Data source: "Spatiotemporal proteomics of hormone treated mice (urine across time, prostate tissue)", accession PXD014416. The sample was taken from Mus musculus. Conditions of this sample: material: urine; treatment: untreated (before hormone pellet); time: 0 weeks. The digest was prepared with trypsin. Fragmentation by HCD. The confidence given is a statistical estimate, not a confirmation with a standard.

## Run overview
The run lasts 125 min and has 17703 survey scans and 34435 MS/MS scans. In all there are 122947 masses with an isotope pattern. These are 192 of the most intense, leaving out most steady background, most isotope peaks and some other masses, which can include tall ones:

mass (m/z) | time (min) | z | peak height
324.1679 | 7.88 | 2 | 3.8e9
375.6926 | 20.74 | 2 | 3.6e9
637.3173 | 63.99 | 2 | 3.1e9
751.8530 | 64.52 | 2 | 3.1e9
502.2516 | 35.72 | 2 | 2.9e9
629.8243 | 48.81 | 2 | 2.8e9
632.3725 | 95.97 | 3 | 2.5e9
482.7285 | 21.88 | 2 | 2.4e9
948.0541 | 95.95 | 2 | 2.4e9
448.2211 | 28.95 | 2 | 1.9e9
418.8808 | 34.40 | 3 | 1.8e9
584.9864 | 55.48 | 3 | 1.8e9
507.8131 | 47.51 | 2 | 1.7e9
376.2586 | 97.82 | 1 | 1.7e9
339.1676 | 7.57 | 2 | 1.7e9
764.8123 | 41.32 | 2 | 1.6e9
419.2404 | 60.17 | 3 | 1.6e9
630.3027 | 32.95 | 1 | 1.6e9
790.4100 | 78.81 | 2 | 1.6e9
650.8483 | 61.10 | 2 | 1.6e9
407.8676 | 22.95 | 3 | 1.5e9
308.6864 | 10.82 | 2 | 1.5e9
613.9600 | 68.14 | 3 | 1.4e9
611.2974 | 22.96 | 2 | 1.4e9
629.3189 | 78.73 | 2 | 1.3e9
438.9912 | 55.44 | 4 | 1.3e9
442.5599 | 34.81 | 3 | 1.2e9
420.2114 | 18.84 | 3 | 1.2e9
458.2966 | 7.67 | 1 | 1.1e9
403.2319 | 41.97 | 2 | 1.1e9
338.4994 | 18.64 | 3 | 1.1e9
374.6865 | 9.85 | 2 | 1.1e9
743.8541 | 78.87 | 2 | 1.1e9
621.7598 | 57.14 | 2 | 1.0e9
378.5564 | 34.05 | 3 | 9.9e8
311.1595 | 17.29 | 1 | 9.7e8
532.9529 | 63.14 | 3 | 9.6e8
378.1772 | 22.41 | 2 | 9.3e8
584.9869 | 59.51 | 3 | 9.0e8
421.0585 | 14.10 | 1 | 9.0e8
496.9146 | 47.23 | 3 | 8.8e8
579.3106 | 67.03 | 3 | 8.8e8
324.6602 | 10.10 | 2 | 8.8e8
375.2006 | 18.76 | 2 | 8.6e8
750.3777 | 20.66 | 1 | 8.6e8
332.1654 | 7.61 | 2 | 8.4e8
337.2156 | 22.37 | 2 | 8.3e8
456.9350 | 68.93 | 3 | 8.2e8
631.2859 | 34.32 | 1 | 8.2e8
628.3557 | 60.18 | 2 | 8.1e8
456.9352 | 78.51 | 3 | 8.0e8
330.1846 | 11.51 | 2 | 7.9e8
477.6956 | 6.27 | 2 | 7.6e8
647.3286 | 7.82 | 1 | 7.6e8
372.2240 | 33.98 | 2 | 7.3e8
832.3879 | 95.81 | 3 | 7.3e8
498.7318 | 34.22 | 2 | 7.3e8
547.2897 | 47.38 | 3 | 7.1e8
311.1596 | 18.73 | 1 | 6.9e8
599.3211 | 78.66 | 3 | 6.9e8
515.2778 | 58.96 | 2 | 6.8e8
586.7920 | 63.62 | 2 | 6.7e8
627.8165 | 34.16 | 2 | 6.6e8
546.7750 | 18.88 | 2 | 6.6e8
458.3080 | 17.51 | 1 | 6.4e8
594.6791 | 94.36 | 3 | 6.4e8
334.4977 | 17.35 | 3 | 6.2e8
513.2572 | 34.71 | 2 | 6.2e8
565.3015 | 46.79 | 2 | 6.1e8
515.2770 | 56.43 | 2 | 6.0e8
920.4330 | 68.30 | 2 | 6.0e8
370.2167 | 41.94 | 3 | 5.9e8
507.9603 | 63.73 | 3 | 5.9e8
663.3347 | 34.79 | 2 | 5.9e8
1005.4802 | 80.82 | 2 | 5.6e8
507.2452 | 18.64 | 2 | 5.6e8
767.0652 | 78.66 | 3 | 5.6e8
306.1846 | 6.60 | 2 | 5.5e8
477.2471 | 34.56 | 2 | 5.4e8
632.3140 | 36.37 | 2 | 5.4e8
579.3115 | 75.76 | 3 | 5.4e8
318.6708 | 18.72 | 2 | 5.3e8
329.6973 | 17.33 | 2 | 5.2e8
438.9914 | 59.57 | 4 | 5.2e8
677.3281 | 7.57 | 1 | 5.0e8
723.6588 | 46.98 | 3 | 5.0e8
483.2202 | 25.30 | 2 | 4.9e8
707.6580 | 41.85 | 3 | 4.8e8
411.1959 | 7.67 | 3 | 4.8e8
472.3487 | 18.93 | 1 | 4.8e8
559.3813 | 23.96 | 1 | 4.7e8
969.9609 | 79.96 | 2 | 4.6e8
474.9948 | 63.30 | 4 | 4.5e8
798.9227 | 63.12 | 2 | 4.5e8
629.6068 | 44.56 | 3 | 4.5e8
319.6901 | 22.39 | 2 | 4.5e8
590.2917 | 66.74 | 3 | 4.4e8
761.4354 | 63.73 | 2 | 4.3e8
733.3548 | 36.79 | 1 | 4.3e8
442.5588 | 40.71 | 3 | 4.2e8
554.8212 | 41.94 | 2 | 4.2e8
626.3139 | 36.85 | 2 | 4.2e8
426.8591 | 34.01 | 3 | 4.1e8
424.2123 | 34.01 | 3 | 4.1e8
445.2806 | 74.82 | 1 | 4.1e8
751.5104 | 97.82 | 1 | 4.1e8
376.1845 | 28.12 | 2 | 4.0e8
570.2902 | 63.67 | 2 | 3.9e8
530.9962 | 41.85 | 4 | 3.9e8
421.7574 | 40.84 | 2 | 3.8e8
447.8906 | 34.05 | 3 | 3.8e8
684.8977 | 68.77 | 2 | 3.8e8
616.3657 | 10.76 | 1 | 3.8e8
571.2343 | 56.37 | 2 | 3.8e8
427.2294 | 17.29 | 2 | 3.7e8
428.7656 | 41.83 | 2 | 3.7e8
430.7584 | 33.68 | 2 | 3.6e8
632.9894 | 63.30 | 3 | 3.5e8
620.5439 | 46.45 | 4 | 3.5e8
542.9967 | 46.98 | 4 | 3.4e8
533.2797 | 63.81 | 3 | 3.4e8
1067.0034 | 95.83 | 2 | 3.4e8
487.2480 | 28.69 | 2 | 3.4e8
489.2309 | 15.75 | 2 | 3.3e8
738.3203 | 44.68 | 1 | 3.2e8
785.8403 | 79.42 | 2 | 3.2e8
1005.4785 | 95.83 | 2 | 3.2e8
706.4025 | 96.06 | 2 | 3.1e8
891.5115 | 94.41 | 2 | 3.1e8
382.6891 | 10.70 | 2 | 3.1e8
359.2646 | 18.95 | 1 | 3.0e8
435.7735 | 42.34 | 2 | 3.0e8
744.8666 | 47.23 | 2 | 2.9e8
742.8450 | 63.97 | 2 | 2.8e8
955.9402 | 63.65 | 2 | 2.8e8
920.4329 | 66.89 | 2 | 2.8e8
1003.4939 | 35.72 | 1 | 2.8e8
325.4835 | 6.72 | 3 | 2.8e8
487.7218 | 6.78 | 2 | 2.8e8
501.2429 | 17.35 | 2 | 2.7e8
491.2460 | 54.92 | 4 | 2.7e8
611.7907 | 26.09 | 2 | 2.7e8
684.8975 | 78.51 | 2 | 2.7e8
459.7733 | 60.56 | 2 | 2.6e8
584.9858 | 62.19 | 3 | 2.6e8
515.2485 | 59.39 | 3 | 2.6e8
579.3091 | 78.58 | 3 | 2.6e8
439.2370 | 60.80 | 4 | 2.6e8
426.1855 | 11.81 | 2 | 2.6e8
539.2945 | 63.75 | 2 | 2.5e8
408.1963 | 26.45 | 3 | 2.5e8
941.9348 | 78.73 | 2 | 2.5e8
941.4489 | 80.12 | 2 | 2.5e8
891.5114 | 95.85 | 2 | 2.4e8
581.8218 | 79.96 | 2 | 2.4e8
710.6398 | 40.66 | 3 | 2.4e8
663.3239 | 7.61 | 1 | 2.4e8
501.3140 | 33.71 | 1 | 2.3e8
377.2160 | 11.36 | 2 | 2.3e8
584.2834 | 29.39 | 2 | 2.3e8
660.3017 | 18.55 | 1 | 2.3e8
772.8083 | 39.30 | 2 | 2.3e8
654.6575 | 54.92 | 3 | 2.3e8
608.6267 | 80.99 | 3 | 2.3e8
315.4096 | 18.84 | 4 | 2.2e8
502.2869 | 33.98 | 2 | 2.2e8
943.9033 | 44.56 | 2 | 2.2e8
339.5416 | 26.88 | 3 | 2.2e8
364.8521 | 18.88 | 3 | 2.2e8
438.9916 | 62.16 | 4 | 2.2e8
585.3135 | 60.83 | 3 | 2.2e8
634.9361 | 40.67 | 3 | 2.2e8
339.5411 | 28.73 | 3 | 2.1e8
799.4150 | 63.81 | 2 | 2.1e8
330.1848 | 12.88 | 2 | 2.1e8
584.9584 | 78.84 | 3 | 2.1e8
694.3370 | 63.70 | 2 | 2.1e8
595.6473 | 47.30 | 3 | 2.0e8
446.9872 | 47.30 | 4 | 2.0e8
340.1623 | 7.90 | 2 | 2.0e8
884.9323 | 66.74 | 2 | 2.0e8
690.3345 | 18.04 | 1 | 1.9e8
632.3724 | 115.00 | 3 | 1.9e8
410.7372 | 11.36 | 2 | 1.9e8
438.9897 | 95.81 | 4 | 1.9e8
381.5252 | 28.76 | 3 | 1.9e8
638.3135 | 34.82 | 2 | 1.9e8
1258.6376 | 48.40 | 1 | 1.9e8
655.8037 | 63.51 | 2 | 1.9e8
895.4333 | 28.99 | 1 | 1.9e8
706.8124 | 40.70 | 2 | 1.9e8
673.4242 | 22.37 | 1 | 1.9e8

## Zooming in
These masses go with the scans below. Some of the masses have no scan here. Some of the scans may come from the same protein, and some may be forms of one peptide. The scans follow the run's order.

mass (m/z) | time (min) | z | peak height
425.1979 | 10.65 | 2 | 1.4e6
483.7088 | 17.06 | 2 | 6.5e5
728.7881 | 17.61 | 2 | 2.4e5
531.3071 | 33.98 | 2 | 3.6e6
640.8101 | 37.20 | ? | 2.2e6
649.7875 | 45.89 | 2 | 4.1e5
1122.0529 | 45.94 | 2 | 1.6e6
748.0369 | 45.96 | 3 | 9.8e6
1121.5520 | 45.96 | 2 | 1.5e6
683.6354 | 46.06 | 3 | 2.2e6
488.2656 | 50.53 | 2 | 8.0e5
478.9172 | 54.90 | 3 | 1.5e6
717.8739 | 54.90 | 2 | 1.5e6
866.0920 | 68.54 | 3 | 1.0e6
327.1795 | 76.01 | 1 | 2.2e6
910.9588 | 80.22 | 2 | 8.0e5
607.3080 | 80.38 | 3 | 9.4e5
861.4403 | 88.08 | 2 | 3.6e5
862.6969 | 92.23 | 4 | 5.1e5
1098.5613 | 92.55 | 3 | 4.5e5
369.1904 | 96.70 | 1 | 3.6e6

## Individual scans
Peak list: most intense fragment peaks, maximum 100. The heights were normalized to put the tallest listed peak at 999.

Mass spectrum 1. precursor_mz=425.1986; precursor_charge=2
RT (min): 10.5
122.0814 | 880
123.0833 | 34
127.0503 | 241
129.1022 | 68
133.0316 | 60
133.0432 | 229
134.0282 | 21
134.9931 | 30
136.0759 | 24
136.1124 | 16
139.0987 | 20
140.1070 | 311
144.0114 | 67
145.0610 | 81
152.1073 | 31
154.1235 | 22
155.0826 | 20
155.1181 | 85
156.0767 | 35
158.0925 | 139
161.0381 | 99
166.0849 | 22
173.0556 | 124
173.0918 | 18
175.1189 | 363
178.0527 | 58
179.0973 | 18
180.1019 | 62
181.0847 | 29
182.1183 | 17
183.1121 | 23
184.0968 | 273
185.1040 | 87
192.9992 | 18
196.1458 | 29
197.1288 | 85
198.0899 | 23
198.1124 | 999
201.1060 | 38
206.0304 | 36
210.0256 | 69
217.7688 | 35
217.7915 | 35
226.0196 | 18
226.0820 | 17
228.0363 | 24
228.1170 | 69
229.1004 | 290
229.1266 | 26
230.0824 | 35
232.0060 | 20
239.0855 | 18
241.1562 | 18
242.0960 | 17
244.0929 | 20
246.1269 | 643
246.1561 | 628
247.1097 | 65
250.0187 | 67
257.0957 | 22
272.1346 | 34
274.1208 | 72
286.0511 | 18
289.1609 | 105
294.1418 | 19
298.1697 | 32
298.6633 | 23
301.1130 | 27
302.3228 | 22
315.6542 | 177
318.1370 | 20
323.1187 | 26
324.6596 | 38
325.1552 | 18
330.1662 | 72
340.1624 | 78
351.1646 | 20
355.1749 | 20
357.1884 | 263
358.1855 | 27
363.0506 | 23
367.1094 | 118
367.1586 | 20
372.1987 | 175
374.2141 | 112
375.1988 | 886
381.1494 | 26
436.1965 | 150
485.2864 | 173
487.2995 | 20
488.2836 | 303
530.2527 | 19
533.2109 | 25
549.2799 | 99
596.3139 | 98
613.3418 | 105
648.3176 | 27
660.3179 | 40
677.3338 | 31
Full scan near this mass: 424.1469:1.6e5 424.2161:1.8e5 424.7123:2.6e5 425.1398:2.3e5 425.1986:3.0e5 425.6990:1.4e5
Interpreted peaks: a2 = 145.0610, y1-NH3 = 158.0925, b2 = 173.0556, y1 = 175.1189, y2-NH3 = 272.1346, y2 = 289.1609, b3 = 301.1130, y3-CH4SO = 372.1987, y3 = 436.1965, y4 = 549.2799, y5-CH4SO = 613.3418, y5-NH3 = 660.3179, y5 = 677.3338
Putative peptide: GDQLM[Oxidation]NR - 0.90
Protein: Vascular cell adhesion protein 1 (Vcam1, P29533)

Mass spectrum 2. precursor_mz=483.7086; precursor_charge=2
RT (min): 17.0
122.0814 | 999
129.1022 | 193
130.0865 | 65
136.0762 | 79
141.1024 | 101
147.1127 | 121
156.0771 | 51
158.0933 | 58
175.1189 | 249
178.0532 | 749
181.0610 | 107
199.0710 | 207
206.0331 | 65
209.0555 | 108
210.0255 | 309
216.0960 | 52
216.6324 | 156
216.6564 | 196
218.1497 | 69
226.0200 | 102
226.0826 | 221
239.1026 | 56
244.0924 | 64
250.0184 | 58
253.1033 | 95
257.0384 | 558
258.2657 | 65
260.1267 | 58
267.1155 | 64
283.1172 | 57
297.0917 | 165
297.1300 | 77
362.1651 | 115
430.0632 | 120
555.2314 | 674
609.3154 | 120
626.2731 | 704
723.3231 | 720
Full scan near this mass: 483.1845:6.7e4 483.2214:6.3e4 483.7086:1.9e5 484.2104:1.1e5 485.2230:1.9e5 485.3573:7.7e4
Interpreted peaks: immonium Y = 136.0762, y1-NH3 = 158.0933, y1 = 175.1189, a2 = 216.0960, b2-H2O = 226.0826, b2 = 244.0924, y6 2+ = 362.1651, y4 = 555.2314, y5 = 626.2731, y6 = 723.3231
Putative peptide: ENPAGC[Carbamidomethyl]YR - 0.80
Protein: Afamin (Afm, O89020), if the peptide is right

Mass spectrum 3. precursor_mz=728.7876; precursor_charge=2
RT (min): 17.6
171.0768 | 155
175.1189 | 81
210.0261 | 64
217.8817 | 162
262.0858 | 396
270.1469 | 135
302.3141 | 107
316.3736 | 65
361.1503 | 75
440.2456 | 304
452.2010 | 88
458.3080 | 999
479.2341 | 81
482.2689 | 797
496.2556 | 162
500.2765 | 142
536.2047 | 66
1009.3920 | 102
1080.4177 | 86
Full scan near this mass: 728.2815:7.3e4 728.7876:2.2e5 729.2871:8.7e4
Interpreted peaks: no ion series assigned
Putative peptide: unidentified

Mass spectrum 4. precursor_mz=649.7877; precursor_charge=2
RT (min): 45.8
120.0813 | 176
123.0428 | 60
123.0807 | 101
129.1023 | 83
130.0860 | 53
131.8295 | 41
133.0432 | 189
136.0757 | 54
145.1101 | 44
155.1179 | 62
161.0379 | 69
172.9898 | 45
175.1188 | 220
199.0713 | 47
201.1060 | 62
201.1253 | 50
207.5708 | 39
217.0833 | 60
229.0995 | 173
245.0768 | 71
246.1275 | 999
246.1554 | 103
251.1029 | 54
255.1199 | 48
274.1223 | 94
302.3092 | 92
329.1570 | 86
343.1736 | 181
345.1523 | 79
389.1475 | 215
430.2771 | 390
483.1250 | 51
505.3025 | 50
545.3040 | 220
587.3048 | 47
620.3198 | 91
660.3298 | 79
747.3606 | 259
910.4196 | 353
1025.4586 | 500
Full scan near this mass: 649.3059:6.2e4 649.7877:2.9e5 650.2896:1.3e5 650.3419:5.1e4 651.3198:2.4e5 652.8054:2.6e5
Interpreted peaks: a1 = 133.0432, immonium Y = 136.0757, y1 = 175.1188, a2 = 246.1275, y2 = 246.1554, internal YS = 251.1029, b2 = 274.1223, b3 = 389.1475, y4 = 430.2771, y5 = 545.3040, y6 = 660.3298, y7 = 747.3606, y8 = 910.4196, y9 = 1025.4586
Putative peptide: C[Carbamidomethyl]LDYSDDALAR - 0.99
Protein: Di-N-acetylchitobiase (Ctbs, Q8R242)

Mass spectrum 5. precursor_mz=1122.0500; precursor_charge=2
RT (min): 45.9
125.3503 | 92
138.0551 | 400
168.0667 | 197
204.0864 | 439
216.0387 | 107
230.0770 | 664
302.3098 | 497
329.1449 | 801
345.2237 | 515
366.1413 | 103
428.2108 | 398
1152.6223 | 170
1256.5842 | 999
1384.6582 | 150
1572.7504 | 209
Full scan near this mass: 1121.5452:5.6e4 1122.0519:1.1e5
Interpreted peaks: b2 = 230.0770, b3 = 329.1449, y3 = 345.2237, b4 = 428.2108, y11 = 1256.5842, y14 = 1572.7504
Putative peptide: DNVVIESTKPENQEAQDGLR at M+1 - 0.90
Protein: Glycosylation-dependent cell adhesion molecule 1 (Glycam1, Q02596)

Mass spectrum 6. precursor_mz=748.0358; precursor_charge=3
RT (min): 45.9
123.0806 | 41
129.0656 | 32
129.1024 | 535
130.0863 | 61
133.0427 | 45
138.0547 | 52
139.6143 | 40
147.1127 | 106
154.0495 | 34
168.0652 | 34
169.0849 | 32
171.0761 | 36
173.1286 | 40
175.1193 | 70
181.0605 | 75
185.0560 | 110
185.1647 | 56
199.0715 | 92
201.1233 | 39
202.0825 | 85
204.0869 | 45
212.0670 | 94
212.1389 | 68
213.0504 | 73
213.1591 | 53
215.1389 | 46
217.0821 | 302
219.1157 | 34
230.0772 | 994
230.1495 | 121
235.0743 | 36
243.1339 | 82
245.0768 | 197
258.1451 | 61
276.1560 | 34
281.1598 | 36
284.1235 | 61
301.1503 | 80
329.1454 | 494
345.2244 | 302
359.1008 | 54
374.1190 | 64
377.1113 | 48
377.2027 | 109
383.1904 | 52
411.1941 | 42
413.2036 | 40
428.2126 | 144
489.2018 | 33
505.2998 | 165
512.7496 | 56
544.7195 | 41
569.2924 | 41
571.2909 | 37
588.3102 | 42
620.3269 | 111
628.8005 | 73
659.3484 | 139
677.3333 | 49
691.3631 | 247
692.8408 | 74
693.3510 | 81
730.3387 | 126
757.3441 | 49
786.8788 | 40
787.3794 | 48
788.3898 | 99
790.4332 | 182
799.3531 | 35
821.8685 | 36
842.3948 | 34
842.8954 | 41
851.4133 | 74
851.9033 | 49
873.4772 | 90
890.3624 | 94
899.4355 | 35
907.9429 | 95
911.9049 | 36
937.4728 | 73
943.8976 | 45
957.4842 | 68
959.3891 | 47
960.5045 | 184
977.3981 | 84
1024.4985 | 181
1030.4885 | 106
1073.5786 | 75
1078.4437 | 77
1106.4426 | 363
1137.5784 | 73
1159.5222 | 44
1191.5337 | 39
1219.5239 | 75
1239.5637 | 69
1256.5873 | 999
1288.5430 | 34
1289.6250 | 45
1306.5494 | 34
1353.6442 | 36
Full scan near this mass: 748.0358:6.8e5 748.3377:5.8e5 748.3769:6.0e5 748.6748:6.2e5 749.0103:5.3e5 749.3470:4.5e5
Interpreted peaks: y1 = 175.1193, internal VI-CO = 185.1647, internal ES-H2O = 199.0715, a2 = 202.0825, b2-H2O = 212.0670, internal TK-H2O = 212.1389, b2-NH3 = 213.0504, internal VI = 213.1591, internal IE-CO = 215.1389, internal ES = 217.0821, b2 = 230.0772, internal TK = 230.1495, internal IE = 243.1339, a3 = 301.1503, b3 = 329.1454, y3 = 345.2244, b4-NH3 = 411.1941, b4 = 428.2126, y5-NH3 = 571.2909, y5 = 588.3102, y11 2+ = 628.8005, y6 = 659.3484, y12 2+ = 692.8408, y14 2+ = 786.8788, y14 2+ isotope = 787.3794, y7 = 788.3898, y15-H2O 2+ = 842.3948, y15-NH3 2+ = 842.8954, y15 2+ = 851.4133, y8-NH3 = 899.4355, y16 2+ = 907.9429, y17 2+ = 957.4842, y9 = 1030.4885, y10 = 1159.5222, y11-NH3 = 1239.5637, y11 = 1256.5873
Putative peptide: DNVVIESTKPENQEAQDGLR - 0.99
Protein: Glycosylation-dependent cell adhesion molecule 1 (Glycam1, Q02596)

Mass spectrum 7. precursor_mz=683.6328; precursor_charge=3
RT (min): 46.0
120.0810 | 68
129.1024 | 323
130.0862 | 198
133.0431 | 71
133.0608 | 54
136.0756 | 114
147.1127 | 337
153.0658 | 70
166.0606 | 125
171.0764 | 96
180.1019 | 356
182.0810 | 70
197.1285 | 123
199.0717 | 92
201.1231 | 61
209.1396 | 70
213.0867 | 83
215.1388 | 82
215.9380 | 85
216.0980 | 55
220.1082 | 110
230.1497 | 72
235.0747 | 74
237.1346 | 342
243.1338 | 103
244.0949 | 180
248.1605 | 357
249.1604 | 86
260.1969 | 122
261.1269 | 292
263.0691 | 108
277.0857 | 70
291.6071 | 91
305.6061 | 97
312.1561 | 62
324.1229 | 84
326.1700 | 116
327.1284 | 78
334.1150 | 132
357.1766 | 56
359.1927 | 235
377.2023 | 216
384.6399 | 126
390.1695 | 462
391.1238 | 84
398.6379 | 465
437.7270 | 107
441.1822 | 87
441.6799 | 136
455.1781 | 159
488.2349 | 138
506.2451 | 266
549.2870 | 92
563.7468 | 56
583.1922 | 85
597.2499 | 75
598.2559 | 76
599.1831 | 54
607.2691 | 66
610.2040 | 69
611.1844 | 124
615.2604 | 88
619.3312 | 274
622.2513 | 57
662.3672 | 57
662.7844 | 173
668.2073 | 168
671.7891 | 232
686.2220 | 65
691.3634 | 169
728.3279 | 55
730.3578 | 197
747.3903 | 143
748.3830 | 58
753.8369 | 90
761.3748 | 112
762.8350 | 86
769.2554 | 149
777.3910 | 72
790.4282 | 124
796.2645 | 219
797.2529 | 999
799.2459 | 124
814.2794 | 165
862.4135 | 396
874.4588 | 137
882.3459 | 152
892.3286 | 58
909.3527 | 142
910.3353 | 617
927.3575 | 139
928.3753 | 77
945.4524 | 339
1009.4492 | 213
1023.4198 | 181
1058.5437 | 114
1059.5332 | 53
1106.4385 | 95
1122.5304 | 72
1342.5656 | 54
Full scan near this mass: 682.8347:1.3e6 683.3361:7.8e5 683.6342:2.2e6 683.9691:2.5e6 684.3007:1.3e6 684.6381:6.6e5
Interpreted peaks: y1-H2O = 129.1024, y1-NH3 = 130.0862, immonium C(cam) = 133.0431, y1 = 147.1127, y3-H2O 2+ = 180.1019, b2-NH3 = 199.0717, internal EI-CO = 215.1388, b2 = 216.0980, y2-H2O = 230.1497, internal M[Oxidation]D-CO = 235.0747, internal EI = 243.1338, internal DQ = 244.0949, y2 = 248.1605, internal IM[Oxidation] = 261.1269, internal M[Oxidation]D = 263.0691, b5-H2O 2+ = 305.6061, b6-H2O 2+ = 334.1150, internal DQL = 357.1766, y3-H2O = 359.1927, y3 = 377.2023, b7-H2O 2+ = 398.6379, b8-H2O 2+ = 455.1781, y4-H2O = 488.2349, y4 = 506.2451, b5-H2O = 610.2040, b5-NH3 = 611.1844, y5 = 619.3312, b6-NH3 = 668.2073, y6-NH3 = 730.3578, y6 = 747.3903, b7-H2O = 796.2645, b7-NH3 = 797.2529, b7 = 814.2794, y7 = 862.4135, b8-H2O = 909.3527, b8-NH3 = 910.3353, b8 = 927.3575, y8-CH4SO = 945.4524, y8 = 1009.4492, b9-NH3 = 1023.4198, y9 = 1122.5304
Putative peptide: QSDC[Carbamidomethyl]HGEIIM[Oxidation]DQLEETK - 0.99
Protein: CD59A glycoprotein (Cd59a, O55186)

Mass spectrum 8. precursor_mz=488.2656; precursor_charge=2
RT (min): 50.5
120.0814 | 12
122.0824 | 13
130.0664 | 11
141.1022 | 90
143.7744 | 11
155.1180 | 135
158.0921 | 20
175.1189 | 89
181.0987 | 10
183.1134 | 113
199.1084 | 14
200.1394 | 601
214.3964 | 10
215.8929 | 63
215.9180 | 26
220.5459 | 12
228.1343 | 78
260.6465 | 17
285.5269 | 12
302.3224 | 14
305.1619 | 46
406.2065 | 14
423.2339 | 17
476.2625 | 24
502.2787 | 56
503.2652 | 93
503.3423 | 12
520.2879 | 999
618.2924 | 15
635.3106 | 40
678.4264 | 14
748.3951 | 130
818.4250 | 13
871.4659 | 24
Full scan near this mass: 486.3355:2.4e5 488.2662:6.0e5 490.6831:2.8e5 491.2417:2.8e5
Interpreted peaks: immonium F = 120.0814, y1-NH3 = 158.0921, y1 = 175.1189, internal PT-H2O = 181.0987, internal PT = 199.1084, a2 = 200.1394, b2 = 228.1343, y4 2+ = 260.6465, y2-NH3 = 305.1619, y3-NH3 = 406.2065, y3 = 423.2339, y4-H2O = 502.2787, y4-NH3 = 503.2652, y4 = 520.2879, y5-NH3 = 618.2924, y5 = 635.3106, y6 = 748.3951
Putative peptide: NIIDPTFR - 0.99
Protein: Di-N-acetylchitobiase (Ctbs, Q8R242)

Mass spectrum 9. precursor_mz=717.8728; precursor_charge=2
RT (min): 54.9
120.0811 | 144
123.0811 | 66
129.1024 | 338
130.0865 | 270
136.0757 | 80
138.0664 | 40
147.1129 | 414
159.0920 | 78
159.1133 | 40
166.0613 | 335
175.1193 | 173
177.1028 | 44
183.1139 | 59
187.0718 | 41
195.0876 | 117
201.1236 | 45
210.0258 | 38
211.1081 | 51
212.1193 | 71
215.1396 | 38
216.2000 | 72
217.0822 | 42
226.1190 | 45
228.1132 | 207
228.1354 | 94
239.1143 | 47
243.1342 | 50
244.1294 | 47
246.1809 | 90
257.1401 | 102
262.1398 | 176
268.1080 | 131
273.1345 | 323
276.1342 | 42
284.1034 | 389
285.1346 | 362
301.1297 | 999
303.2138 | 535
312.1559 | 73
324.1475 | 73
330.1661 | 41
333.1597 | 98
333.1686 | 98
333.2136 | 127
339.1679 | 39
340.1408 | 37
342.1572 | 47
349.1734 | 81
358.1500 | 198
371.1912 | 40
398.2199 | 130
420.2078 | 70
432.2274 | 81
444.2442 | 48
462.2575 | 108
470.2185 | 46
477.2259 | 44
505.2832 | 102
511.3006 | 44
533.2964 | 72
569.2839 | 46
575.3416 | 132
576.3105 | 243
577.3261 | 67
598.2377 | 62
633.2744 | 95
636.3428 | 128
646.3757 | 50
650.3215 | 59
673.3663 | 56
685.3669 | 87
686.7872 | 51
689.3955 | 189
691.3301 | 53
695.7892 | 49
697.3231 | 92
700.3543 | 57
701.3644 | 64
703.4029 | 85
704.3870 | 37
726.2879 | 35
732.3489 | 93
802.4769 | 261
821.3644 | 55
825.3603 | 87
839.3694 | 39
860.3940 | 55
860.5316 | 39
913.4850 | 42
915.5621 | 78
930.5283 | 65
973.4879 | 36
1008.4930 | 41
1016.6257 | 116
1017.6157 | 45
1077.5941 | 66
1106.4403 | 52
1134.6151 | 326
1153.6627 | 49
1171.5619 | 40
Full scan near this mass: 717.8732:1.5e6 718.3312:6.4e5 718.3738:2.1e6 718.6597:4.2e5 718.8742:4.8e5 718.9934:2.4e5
Interpreted peaks: immonium F = 120.0811, y1-H2O = 129.1024, y1-NH3 = 130.0865, immonium Y = 136.0757, y1 = 147.1129, y2 = 246.1809, a2 = 273.1345, b2 = 301.1297, internal LES-H2O = 312.1559, internal LES = 330.1661, y3 = 333.2136, b3-H2O = 340.1408, internal HGF = 342.1572, b3 = 358.1500, internal QLE = 371.1912, internal GFQV = 432.2274, y4-H2O = 444.2442, y4 = 462.2575, internal HGFQ = 470.2185, y5 = 575.3416, b5 = 633.2744, y11 2+ = 636.3428, y6 = 703.4029, b6 = 732.3489, y7 = 802.4769, b7 = 860.3940, y8 = 930.5283, b8 = 973.4879, y9 = 1077.5941, y10 = 1134.6151, b10-H2O = 1171.5619
Putative peptide: YHGFQVQLESVK - 0.99
Protein: Guanylate cyclase activator 2B (Guca2b, O09051)

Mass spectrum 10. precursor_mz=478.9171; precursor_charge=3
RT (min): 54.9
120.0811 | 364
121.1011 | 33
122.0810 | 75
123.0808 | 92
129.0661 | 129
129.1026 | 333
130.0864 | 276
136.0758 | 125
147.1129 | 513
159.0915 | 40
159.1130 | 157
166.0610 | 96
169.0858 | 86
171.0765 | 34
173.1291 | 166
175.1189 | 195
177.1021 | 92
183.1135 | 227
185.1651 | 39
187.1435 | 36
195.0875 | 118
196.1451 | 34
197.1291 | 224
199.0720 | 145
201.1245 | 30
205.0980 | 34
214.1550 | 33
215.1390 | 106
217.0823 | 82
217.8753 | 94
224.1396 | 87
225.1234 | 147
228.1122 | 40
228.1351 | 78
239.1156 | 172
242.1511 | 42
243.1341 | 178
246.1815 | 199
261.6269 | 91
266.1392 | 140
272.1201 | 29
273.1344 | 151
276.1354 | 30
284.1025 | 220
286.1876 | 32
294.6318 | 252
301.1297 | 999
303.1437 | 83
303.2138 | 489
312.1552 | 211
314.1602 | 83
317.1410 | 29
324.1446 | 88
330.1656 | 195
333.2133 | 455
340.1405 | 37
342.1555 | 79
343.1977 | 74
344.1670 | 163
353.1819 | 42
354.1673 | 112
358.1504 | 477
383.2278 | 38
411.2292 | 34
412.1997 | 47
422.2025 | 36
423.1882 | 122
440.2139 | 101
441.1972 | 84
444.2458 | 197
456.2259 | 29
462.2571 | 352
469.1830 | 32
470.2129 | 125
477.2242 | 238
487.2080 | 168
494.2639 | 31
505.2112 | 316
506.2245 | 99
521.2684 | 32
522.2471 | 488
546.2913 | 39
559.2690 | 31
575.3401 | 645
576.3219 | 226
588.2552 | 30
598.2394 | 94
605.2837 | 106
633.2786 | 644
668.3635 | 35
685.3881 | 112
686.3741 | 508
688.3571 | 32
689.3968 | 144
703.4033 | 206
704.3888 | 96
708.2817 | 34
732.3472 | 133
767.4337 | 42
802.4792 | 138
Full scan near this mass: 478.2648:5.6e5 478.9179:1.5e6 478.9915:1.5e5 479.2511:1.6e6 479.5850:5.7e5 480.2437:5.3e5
The same neutral mass as scan 9, in a different charge state and at about the same time. Shared peaks include scan 9's b5, b6, y1, y2, y3, y4, y5 and y6.
Interpreted peaks: immonium F = 120.0811, y1-H2O = 129.1026, y1-NH3 = 130.0864, immonium Y = 136.0758, y1 = 147.1129, internal GF-CO = 177.1021, internal HG = 195.0875, internal ES-H2O = 199.0720, internal GF = 205.0980, internal QL-CO = 214.1550, internal LE-CO = 215.1390, internal ES = 217.0823, internal LE-H2O = 225.1234, internal QV = 228.1351, internal QL = 242.1511, internal LE = 243.1341, y2 = 246.1815, a2 = 273.1344, internal FQ = 276.1354, b2 = 301.1297, internal LES-H2O = 312.1552, b5 2+ = 317.1410, internal LES = 330.1656, y3 = 333.2133, b3-H2O = 340.1405, internal HGF = 342.1555, y6-H2O 2+ = 343.1977, b3 = 358.1504, y4-H2O = 444.2458, y4 = 462.2571, internal HGFQ = 470.2129, b4-H2O = 487.2080, y5 = 575.3401, a5 = 605.2837, b5 = 633.2786, y6-H2O = 685.3881, y6-NH3 = 686.3741, y6 = 703.4033, b6 = 732.3472
Putative peptide: YHGFQVQLESVK - 0.99
Protein: Guanylate cyclase activator 2B (Guca2b, O09051)

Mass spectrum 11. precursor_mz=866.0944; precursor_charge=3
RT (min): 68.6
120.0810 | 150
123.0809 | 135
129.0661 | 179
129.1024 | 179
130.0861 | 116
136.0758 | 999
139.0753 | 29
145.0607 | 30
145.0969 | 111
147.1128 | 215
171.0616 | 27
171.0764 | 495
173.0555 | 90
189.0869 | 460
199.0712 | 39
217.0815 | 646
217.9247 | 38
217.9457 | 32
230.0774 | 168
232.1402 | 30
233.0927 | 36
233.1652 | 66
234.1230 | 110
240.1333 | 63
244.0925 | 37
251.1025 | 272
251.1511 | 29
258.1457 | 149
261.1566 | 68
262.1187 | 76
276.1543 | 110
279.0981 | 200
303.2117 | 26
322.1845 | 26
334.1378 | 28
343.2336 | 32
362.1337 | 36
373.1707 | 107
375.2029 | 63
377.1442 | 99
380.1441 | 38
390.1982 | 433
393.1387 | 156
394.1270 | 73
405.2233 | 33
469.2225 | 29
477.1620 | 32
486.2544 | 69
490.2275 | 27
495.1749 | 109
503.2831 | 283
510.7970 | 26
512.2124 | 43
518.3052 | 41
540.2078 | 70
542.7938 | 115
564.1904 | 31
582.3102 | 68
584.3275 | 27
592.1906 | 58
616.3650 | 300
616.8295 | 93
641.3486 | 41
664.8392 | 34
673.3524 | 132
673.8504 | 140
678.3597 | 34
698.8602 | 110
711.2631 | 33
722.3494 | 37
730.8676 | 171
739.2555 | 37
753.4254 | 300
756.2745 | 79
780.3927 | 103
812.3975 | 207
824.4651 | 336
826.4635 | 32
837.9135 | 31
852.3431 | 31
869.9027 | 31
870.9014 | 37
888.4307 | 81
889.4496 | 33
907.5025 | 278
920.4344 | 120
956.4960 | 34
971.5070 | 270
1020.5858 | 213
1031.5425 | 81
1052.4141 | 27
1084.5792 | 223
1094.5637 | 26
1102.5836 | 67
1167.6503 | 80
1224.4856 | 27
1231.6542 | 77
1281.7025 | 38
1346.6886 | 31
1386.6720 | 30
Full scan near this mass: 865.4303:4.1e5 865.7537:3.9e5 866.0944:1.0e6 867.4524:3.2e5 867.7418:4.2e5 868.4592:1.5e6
Interpreted peaks: no ion series assigned
Putative peptide: unknown

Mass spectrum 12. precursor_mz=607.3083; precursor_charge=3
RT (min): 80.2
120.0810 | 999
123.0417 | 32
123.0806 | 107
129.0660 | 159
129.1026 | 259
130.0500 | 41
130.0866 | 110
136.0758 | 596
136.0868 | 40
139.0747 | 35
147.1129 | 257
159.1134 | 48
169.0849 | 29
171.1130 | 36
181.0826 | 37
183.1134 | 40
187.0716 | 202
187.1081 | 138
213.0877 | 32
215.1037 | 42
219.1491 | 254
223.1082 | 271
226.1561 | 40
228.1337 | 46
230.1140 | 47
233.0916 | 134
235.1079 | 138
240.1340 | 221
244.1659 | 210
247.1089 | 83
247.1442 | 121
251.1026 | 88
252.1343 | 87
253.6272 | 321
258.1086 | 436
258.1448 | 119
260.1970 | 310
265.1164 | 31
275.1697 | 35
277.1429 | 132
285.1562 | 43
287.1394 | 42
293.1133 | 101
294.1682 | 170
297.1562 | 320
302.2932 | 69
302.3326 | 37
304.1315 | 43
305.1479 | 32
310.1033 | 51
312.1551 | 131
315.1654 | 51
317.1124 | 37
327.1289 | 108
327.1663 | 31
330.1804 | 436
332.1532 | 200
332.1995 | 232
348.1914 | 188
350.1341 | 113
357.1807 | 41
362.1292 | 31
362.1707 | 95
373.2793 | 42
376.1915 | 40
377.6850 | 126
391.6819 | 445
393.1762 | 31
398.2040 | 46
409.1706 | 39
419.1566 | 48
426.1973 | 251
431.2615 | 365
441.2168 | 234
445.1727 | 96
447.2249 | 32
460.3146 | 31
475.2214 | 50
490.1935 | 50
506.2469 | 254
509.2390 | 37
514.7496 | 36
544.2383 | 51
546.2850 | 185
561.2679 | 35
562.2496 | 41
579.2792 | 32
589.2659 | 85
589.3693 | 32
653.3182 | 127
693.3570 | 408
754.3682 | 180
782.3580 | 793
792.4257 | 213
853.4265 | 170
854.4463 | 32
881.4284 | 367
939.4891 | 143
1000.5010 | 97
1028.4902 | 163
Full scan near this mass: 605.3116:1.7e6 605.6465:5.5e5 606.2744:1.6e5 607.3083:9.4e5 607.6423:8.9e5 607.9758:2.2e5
Interpreted peaks: immonium F = 120.0810, y1-H2O = 129.1026, y1-NH3 = 130.0866, b2-NH3 2+ = 139.0747, y1 = 147.1129, b3-H2O 2+ = 187.1081, internal PD = 213.0877, internal DV = 215.1037, internal VF-CO = 219.1491, internal VF = 247.1442, b4 2+ = 253.6272, y2-NH3 = 258.1448, y2 = 275.1697, b2-NH3 = 277.1429, internal VGQ = 285.1562, b2 = 294.1682, y3-NH3 = 315.1654, b5 2+ = 327.1663, internal VFD = 362.1707, b6 2+ = 391.6819, y4 = 431.2615, b7 2+ = 441.2168, b4 = 506.2469, internal FVFD = 509.2390, b8 2+ = 514.7496, y5 = 546.2850, b5 = 653.3182, y6 = 693.3570, a6 = 754.3682, b6 = 782.3580, y7 = 792.4257, a7 = 853.4265, b7 = 881.4284, y8 = 939.4891, a8 = 1000.5010, b8 = 1028.4902
Putative peptide: HRPDFEVFVFDVGQK - 0.99
Protein: Di-N-acetylchitobiase (Ctbs, Q8R242)

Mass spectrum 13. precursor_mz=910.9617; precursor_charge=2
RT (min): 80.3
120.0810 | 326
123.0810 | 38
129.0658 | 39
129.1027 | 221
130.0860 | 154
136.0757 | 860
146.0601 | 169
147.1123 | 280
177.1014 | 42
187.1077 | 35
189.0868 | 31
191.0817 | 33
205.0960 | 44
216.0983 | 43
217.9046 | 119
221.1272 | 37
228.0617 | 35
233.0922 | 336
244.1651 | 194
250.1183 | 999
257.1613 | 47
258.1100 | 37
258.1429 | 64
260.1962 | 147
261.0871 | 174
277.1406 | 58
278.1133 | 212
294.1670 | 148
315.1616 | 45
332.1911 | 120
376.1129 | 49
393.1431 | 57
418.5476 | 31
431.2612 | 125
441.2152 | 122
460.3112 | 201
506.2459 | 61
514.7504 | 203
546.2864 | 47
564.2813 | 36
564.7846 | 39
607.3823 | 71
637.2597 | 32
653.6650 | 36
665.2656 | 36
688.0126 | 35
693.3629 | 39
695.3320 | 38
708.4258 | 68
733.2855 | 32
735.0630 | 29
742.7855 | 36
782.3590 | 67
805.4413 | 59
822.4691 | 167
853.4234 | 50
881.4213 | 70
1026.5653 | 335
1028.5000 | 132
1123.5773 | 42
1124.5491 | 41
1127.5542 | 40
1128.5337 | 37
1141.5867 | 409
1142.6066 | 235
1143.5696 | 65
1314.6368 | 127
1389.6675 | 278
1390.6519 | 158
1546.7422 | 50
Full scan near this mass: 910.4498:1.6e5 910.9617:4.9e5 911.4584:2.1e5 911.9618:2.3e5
Interpreted peaks: immonium F = 120.0810, y1-H2O = 129.1027, y1-NH3 = 130.0860, y1 = 147.1123, y2-H2O = 257.1613, y2-NH3 = 258.1429, b2-NH3 = 277.1406, b2 = 294.1670, y3-NH3 = 315.1616, y3 = 332.1911, y4 = 431.2612, b7 2+ = 441.2152, b4 = 506.2459, b8 2+ = 514.7504, y5 = 546.2864, b9 2+ = 564.2813, b9 2+ isotope = 564.7846, y6 = 693.3629, b11 2+ = 695.3320, b6 = 782.3590, b7 = 881.4213, b8 = 1028.5000, b9 = 1127.5542, b11 = 1389.6675
Putative peptide: HRPDFEVFVFDVGQK at M+1 - 0.99
Protein: Di-N-acetylchitobiase (Ctbs, Q8R242)

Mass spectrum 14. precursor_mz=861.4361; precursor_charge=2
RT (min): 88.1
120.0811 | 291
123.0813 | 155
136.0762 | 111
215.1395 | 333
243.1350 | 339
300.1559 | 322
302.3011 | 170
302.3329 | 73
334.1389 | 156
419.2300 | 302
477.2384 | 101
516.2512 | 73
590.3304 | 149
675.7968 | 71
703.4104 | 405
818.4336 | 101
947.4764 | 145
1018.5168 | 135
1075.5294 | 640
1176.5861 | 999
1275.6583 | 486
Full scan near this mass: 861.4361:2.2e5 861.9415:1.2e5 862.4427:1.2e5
Interpreted peaks: immonium F = 120.0811, a2 = 215.1395, b2 = 243.1350, b3 = 300.1559, internal EGF = 334.1389, y5 = 477.2384, y6 = 590.3304, y7 = 703.4104, y8 = 818.4336, y9 = 947.4764, y10 = 1018.5168, y11 = 1075.5294, y12 = 1176.5861, y13 = 1275.6583
Putative peptide: IEGFVTGAEDIISGASR - 0.99
Protein: Glycosylation-dependent cell adhesion molecule 1 (Glycam1, Q02596)

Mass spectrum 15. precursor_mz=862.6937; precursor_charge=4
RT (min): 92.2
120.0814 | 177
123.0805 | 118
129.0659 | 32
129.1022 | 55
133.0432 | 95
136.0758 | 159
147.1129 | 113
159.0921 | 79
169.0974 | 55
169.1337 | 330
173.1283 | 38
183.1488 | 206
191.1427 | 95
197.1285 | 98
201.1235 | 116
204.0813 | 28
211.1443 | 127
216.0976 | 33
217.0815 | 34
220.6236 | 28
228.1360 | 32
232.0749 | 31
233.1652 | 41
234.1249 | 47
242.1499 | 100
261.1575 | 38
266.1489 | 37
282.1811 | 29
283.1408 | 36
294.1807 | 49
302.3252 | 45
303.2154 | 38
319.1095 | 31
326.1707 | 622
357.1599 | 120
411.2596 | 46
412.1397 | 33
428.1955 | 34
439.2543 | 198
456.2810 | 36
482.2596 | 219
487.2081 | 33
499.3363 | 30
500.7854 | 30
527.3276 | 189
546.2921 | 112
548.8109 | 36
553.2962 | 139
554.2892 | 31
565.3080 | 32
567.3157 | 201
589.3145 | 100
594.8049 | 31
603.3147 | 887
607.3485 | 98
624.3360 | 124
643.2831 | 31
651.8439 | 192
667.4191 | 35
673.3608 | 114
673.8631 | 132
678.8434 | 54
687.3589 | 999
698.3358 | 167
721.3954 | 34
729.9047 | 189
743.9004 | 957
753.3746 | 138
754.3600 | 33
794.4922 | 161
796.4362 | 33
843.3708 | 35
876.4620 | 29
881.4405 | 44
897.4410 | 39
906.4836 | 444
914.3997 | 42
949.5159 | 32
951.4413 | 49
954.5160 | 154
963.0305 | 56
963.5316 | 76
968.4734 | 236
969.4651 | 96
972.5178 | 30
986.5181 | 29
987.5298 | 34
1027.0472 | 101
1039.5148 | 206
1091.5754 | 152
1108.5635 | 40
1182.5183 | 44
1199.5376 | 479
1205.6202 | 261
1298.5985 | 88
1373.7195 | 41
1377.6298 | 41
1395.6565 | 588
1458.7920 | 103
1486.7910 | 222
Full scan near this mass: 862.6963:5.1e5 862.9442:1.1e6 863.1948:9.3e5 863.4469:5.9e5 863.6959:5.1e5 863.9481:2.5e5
Interpreted peaks: immonium F = 120.0814, y1-H2O = 129.1022, immonium C(cam) = 133.0432, y1 = 147.1129, internal PA = 169.0974, internal PV-CO = 169.1337, internal LP-CO = 183.1488, internal PV = 197.1285, internal C[Carbamidomethyl]A-CO = 204.0813, internal LP = 211.1443, internal SQ = 216.0976, internal C[Carbamidomethyl]A = 232.0749, internal LQ = 242.1499, internal LPA = 282.1811, internal NPA = 283.1408, y2 = 294.1807, internal C[Carbamidomethyl]AS = 319.1095, internal PLD = 326.1707, internal PVC[Carbamidomethyl] = 357.1599, internal C[Carbamidomethyl]HN = 412.1397, internal PAVC[Carbamidomethyl] = 428.1955, internal LPLD = 439.2543, y4 = 482.2596, a5 = 499.3363, b5 = 527.3276, b10 2+ = 546.2921, y5 = 553.2962, internal PLDLQ = 567.3157, b11-NH3 2+ = 594.8049, b11 2+ = 603.3147, b6-NH3 = 607.3485, y6 = 624.3360, internal PVC[Carbamidomethyl]ASQ = 643.2831, b12 2+ = 651.8439, b13-NH3 2+ = 678.8434, b13 2+ = 687.3589, y13 2+ = 698.3358, b14 2+ = 743.9004, y7 = 753.3746, b8 = 794.4922, y8 = 881.4405, b17 2+ = 906.4836, y9-NH3 = 951.4413, b9 = 954.5160, b18 2+ = 963.0305, b18 2+ isotope = 963.5316, y9 = 968.4734, b19 2+ = 1027.0472, y10 = 1039.5148, b10 = 1091.5754, y11-NH3 = 1182.5183, y11 = 1199.5376, b11 = 1205.6202, y12 = 1298.5985, b13 = 1373.7195, y13-H2O = 1377.6298, y13 = 1395.6565, a14 = 1458.7920, b14 = 1486.7910
Putative peptide: RSGLLPAVC[Carbamidomethyl]HNPALPLDLQPVC[Carbamidomethyl]ASQEAASTFK - 0.99
Protein: Guanylate cyclase activator 2B (Guca2b, O09051)

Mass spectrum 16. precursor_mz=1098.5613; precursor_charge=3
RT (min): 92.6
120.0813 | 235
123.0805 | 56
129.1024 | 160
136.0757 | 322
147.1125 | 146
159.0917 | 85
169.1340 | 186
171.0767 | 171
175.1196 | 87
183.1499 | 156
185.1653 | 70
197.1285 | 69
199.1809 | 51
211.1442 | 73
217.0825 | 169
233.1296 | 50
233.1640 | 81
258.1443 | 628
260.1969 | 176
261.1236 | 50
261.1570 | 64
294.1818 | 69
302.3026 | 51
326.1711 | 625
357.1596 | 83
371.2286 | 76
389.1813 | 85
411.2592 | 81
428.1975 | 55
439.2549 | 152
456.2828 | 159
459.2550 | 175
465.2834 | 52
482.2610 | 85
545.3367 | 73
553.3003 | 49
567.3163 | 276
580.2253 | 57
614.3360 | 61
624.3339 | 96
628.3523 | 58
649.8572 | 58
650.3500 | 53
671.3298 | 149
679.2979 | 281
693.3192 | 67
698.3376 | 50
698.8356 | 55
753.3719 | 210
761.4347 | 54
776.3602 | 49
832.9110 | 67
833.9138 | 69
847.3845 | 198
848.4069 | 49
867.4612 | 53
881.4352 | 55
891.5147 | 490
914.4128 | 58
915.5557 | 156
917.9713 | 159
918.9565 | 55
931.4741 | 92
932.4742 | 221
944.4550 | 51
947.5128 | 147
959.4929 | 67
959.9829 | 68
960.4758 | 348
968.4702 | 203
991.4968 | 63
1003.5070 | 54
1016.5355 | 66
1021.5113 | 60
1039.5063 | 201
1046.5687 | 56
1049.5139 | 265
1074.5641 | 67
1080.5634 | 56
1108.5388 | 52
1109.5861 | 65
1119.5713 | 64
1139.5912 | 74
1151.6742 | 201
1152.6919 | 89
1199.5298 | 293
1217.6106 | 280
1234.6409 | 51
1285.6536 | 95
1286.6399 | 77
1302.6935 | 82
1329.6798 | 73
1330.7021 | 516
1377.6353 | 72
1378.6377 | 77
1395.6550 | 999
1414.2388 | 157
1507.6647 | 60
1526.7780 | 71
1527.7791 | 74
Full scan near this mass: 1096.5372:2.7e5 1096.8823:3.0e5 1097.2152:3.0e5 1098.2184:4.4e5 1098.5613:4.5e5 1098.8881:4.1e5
Interpreted peaks: immonium F = 120.0813, y1-H2O = 129.1024, y1 = 147.1125, b3 = 258.1443, y2 = 294.1818, internal PLD = 326.1711, internal PVC[Carbamidomethyl] = 357.1596, b4 = 371.2286, internal PAVC[Carbamidomethyl] = 428.1975, internal LPLD = 439.2549, y4 = 482.2610, y5 = 553.3003, internal PLDLQ = 567.3163, y6 = 624.3339, internal PAVC[Carbamidomethyl]HN = 679.2979, y13 2+ = 698.3376, y13 2+ isotope = 698.8356, y7 = 753.3719, y8 = 881.4352, y9 = 968.4702, y10 = 1039.5063, b10 = 1049.5139, y11 = 1199.5298, b12 = 1217.6106, a13 = 1302.6935, b13 = 1330.7021, y13-H2O = 1377.6353, y13-NH3 = 1378.6377, y13 = 1395.6550
Putative peptide: SGLLPAVC[Carbamidomethyl]HNPALPLDLQPVC[Carbamidomethyl]ASQEAASTFK at M+2 - 0.98
Protein: Guanylate cyclase activator 2B (Guca2b, O09051)

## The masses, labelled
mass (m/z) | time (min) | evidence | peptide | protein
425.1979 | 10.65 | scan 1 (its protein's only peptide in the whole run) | GDQLM[Oxidation]NR | Vcam1 (rests on one peptide)
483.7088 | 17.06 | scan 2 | ENPAGC[Carbamidomethyl]YR (uncertain) | Afm, if the peptide is right
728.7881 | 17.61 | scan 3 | no label | -
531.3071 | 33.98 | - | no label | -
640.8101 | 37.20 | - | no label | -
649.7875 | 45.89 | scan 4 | C[Carbamidomethyl]LDYSDDALAR | Ctbs
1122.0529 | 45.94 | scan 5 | DNVVIESTKPENQEAQDGLR at M+1 | Glycam1
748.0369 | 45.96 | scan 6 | DNVVIESTKPENQEAQDGLR | Glycam1
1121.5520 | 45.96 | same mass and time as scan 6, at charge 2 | DNVVIESTKPENQEAQDGLR | Glycam1
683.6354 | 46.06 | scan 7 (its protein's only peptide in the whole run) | QSDC[Carbamidomethyl]HGEIIM[Oxidation]DQLEETK | Cd59a (rests on one peptide)
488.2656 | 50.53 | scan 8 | NIIDPTFR | Ctbs
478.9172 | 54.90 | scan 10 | YHGFQVQLESVK | Guca2b
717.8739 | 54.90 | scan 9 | YHGFQVQLESVK | Guca2b
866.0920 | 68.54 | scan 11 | no label | -
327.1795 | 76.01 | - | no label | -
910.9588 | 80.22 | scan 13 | HRPDFEVFVFDVGQK at M+1 | Ctbs
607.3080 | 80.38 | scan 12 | HRPDFEVFVFDVGQK | Ctbs
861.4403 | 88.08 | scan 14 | IEGFVTGAEDIISGASR | Glycam1
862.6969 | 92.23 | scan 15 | RSGLLPAVC[Carbamidomethyl]HNPALPLDLQPVC[Carbamidomethyl]ASQEAASTFK | Guca2b
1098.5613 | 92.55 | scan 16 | SGLLPAVC[Carbamidomethyl]HNPALPLDLQPVC[Carbamidomethyl]ASQEAASTFK at M+2 | Guca2b
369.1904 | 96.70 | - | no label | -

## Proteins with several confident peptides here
- Scans 4, 8, 12 and 13: 3 peptides of Di-N-acetylchitobiase (Ctbs, Q8R242). These scans cover residues 38-52, 96-103 and 342-352 of its 366 residues.
- Scans 5, 6 and 14: 2 peptides of Glycosylation-dependent cell adhesion molecule 1 (Glycam1, Q02596). These scans cover residues 73-92 and 131-147 of its 151 residues.
- Scans 9, 10, 15 and 16: 3 peptides of Guanylate cyclase activator 2B (Guca2b, O09051). These scans cover residues 26-37 and 54-85 of its 106 residues.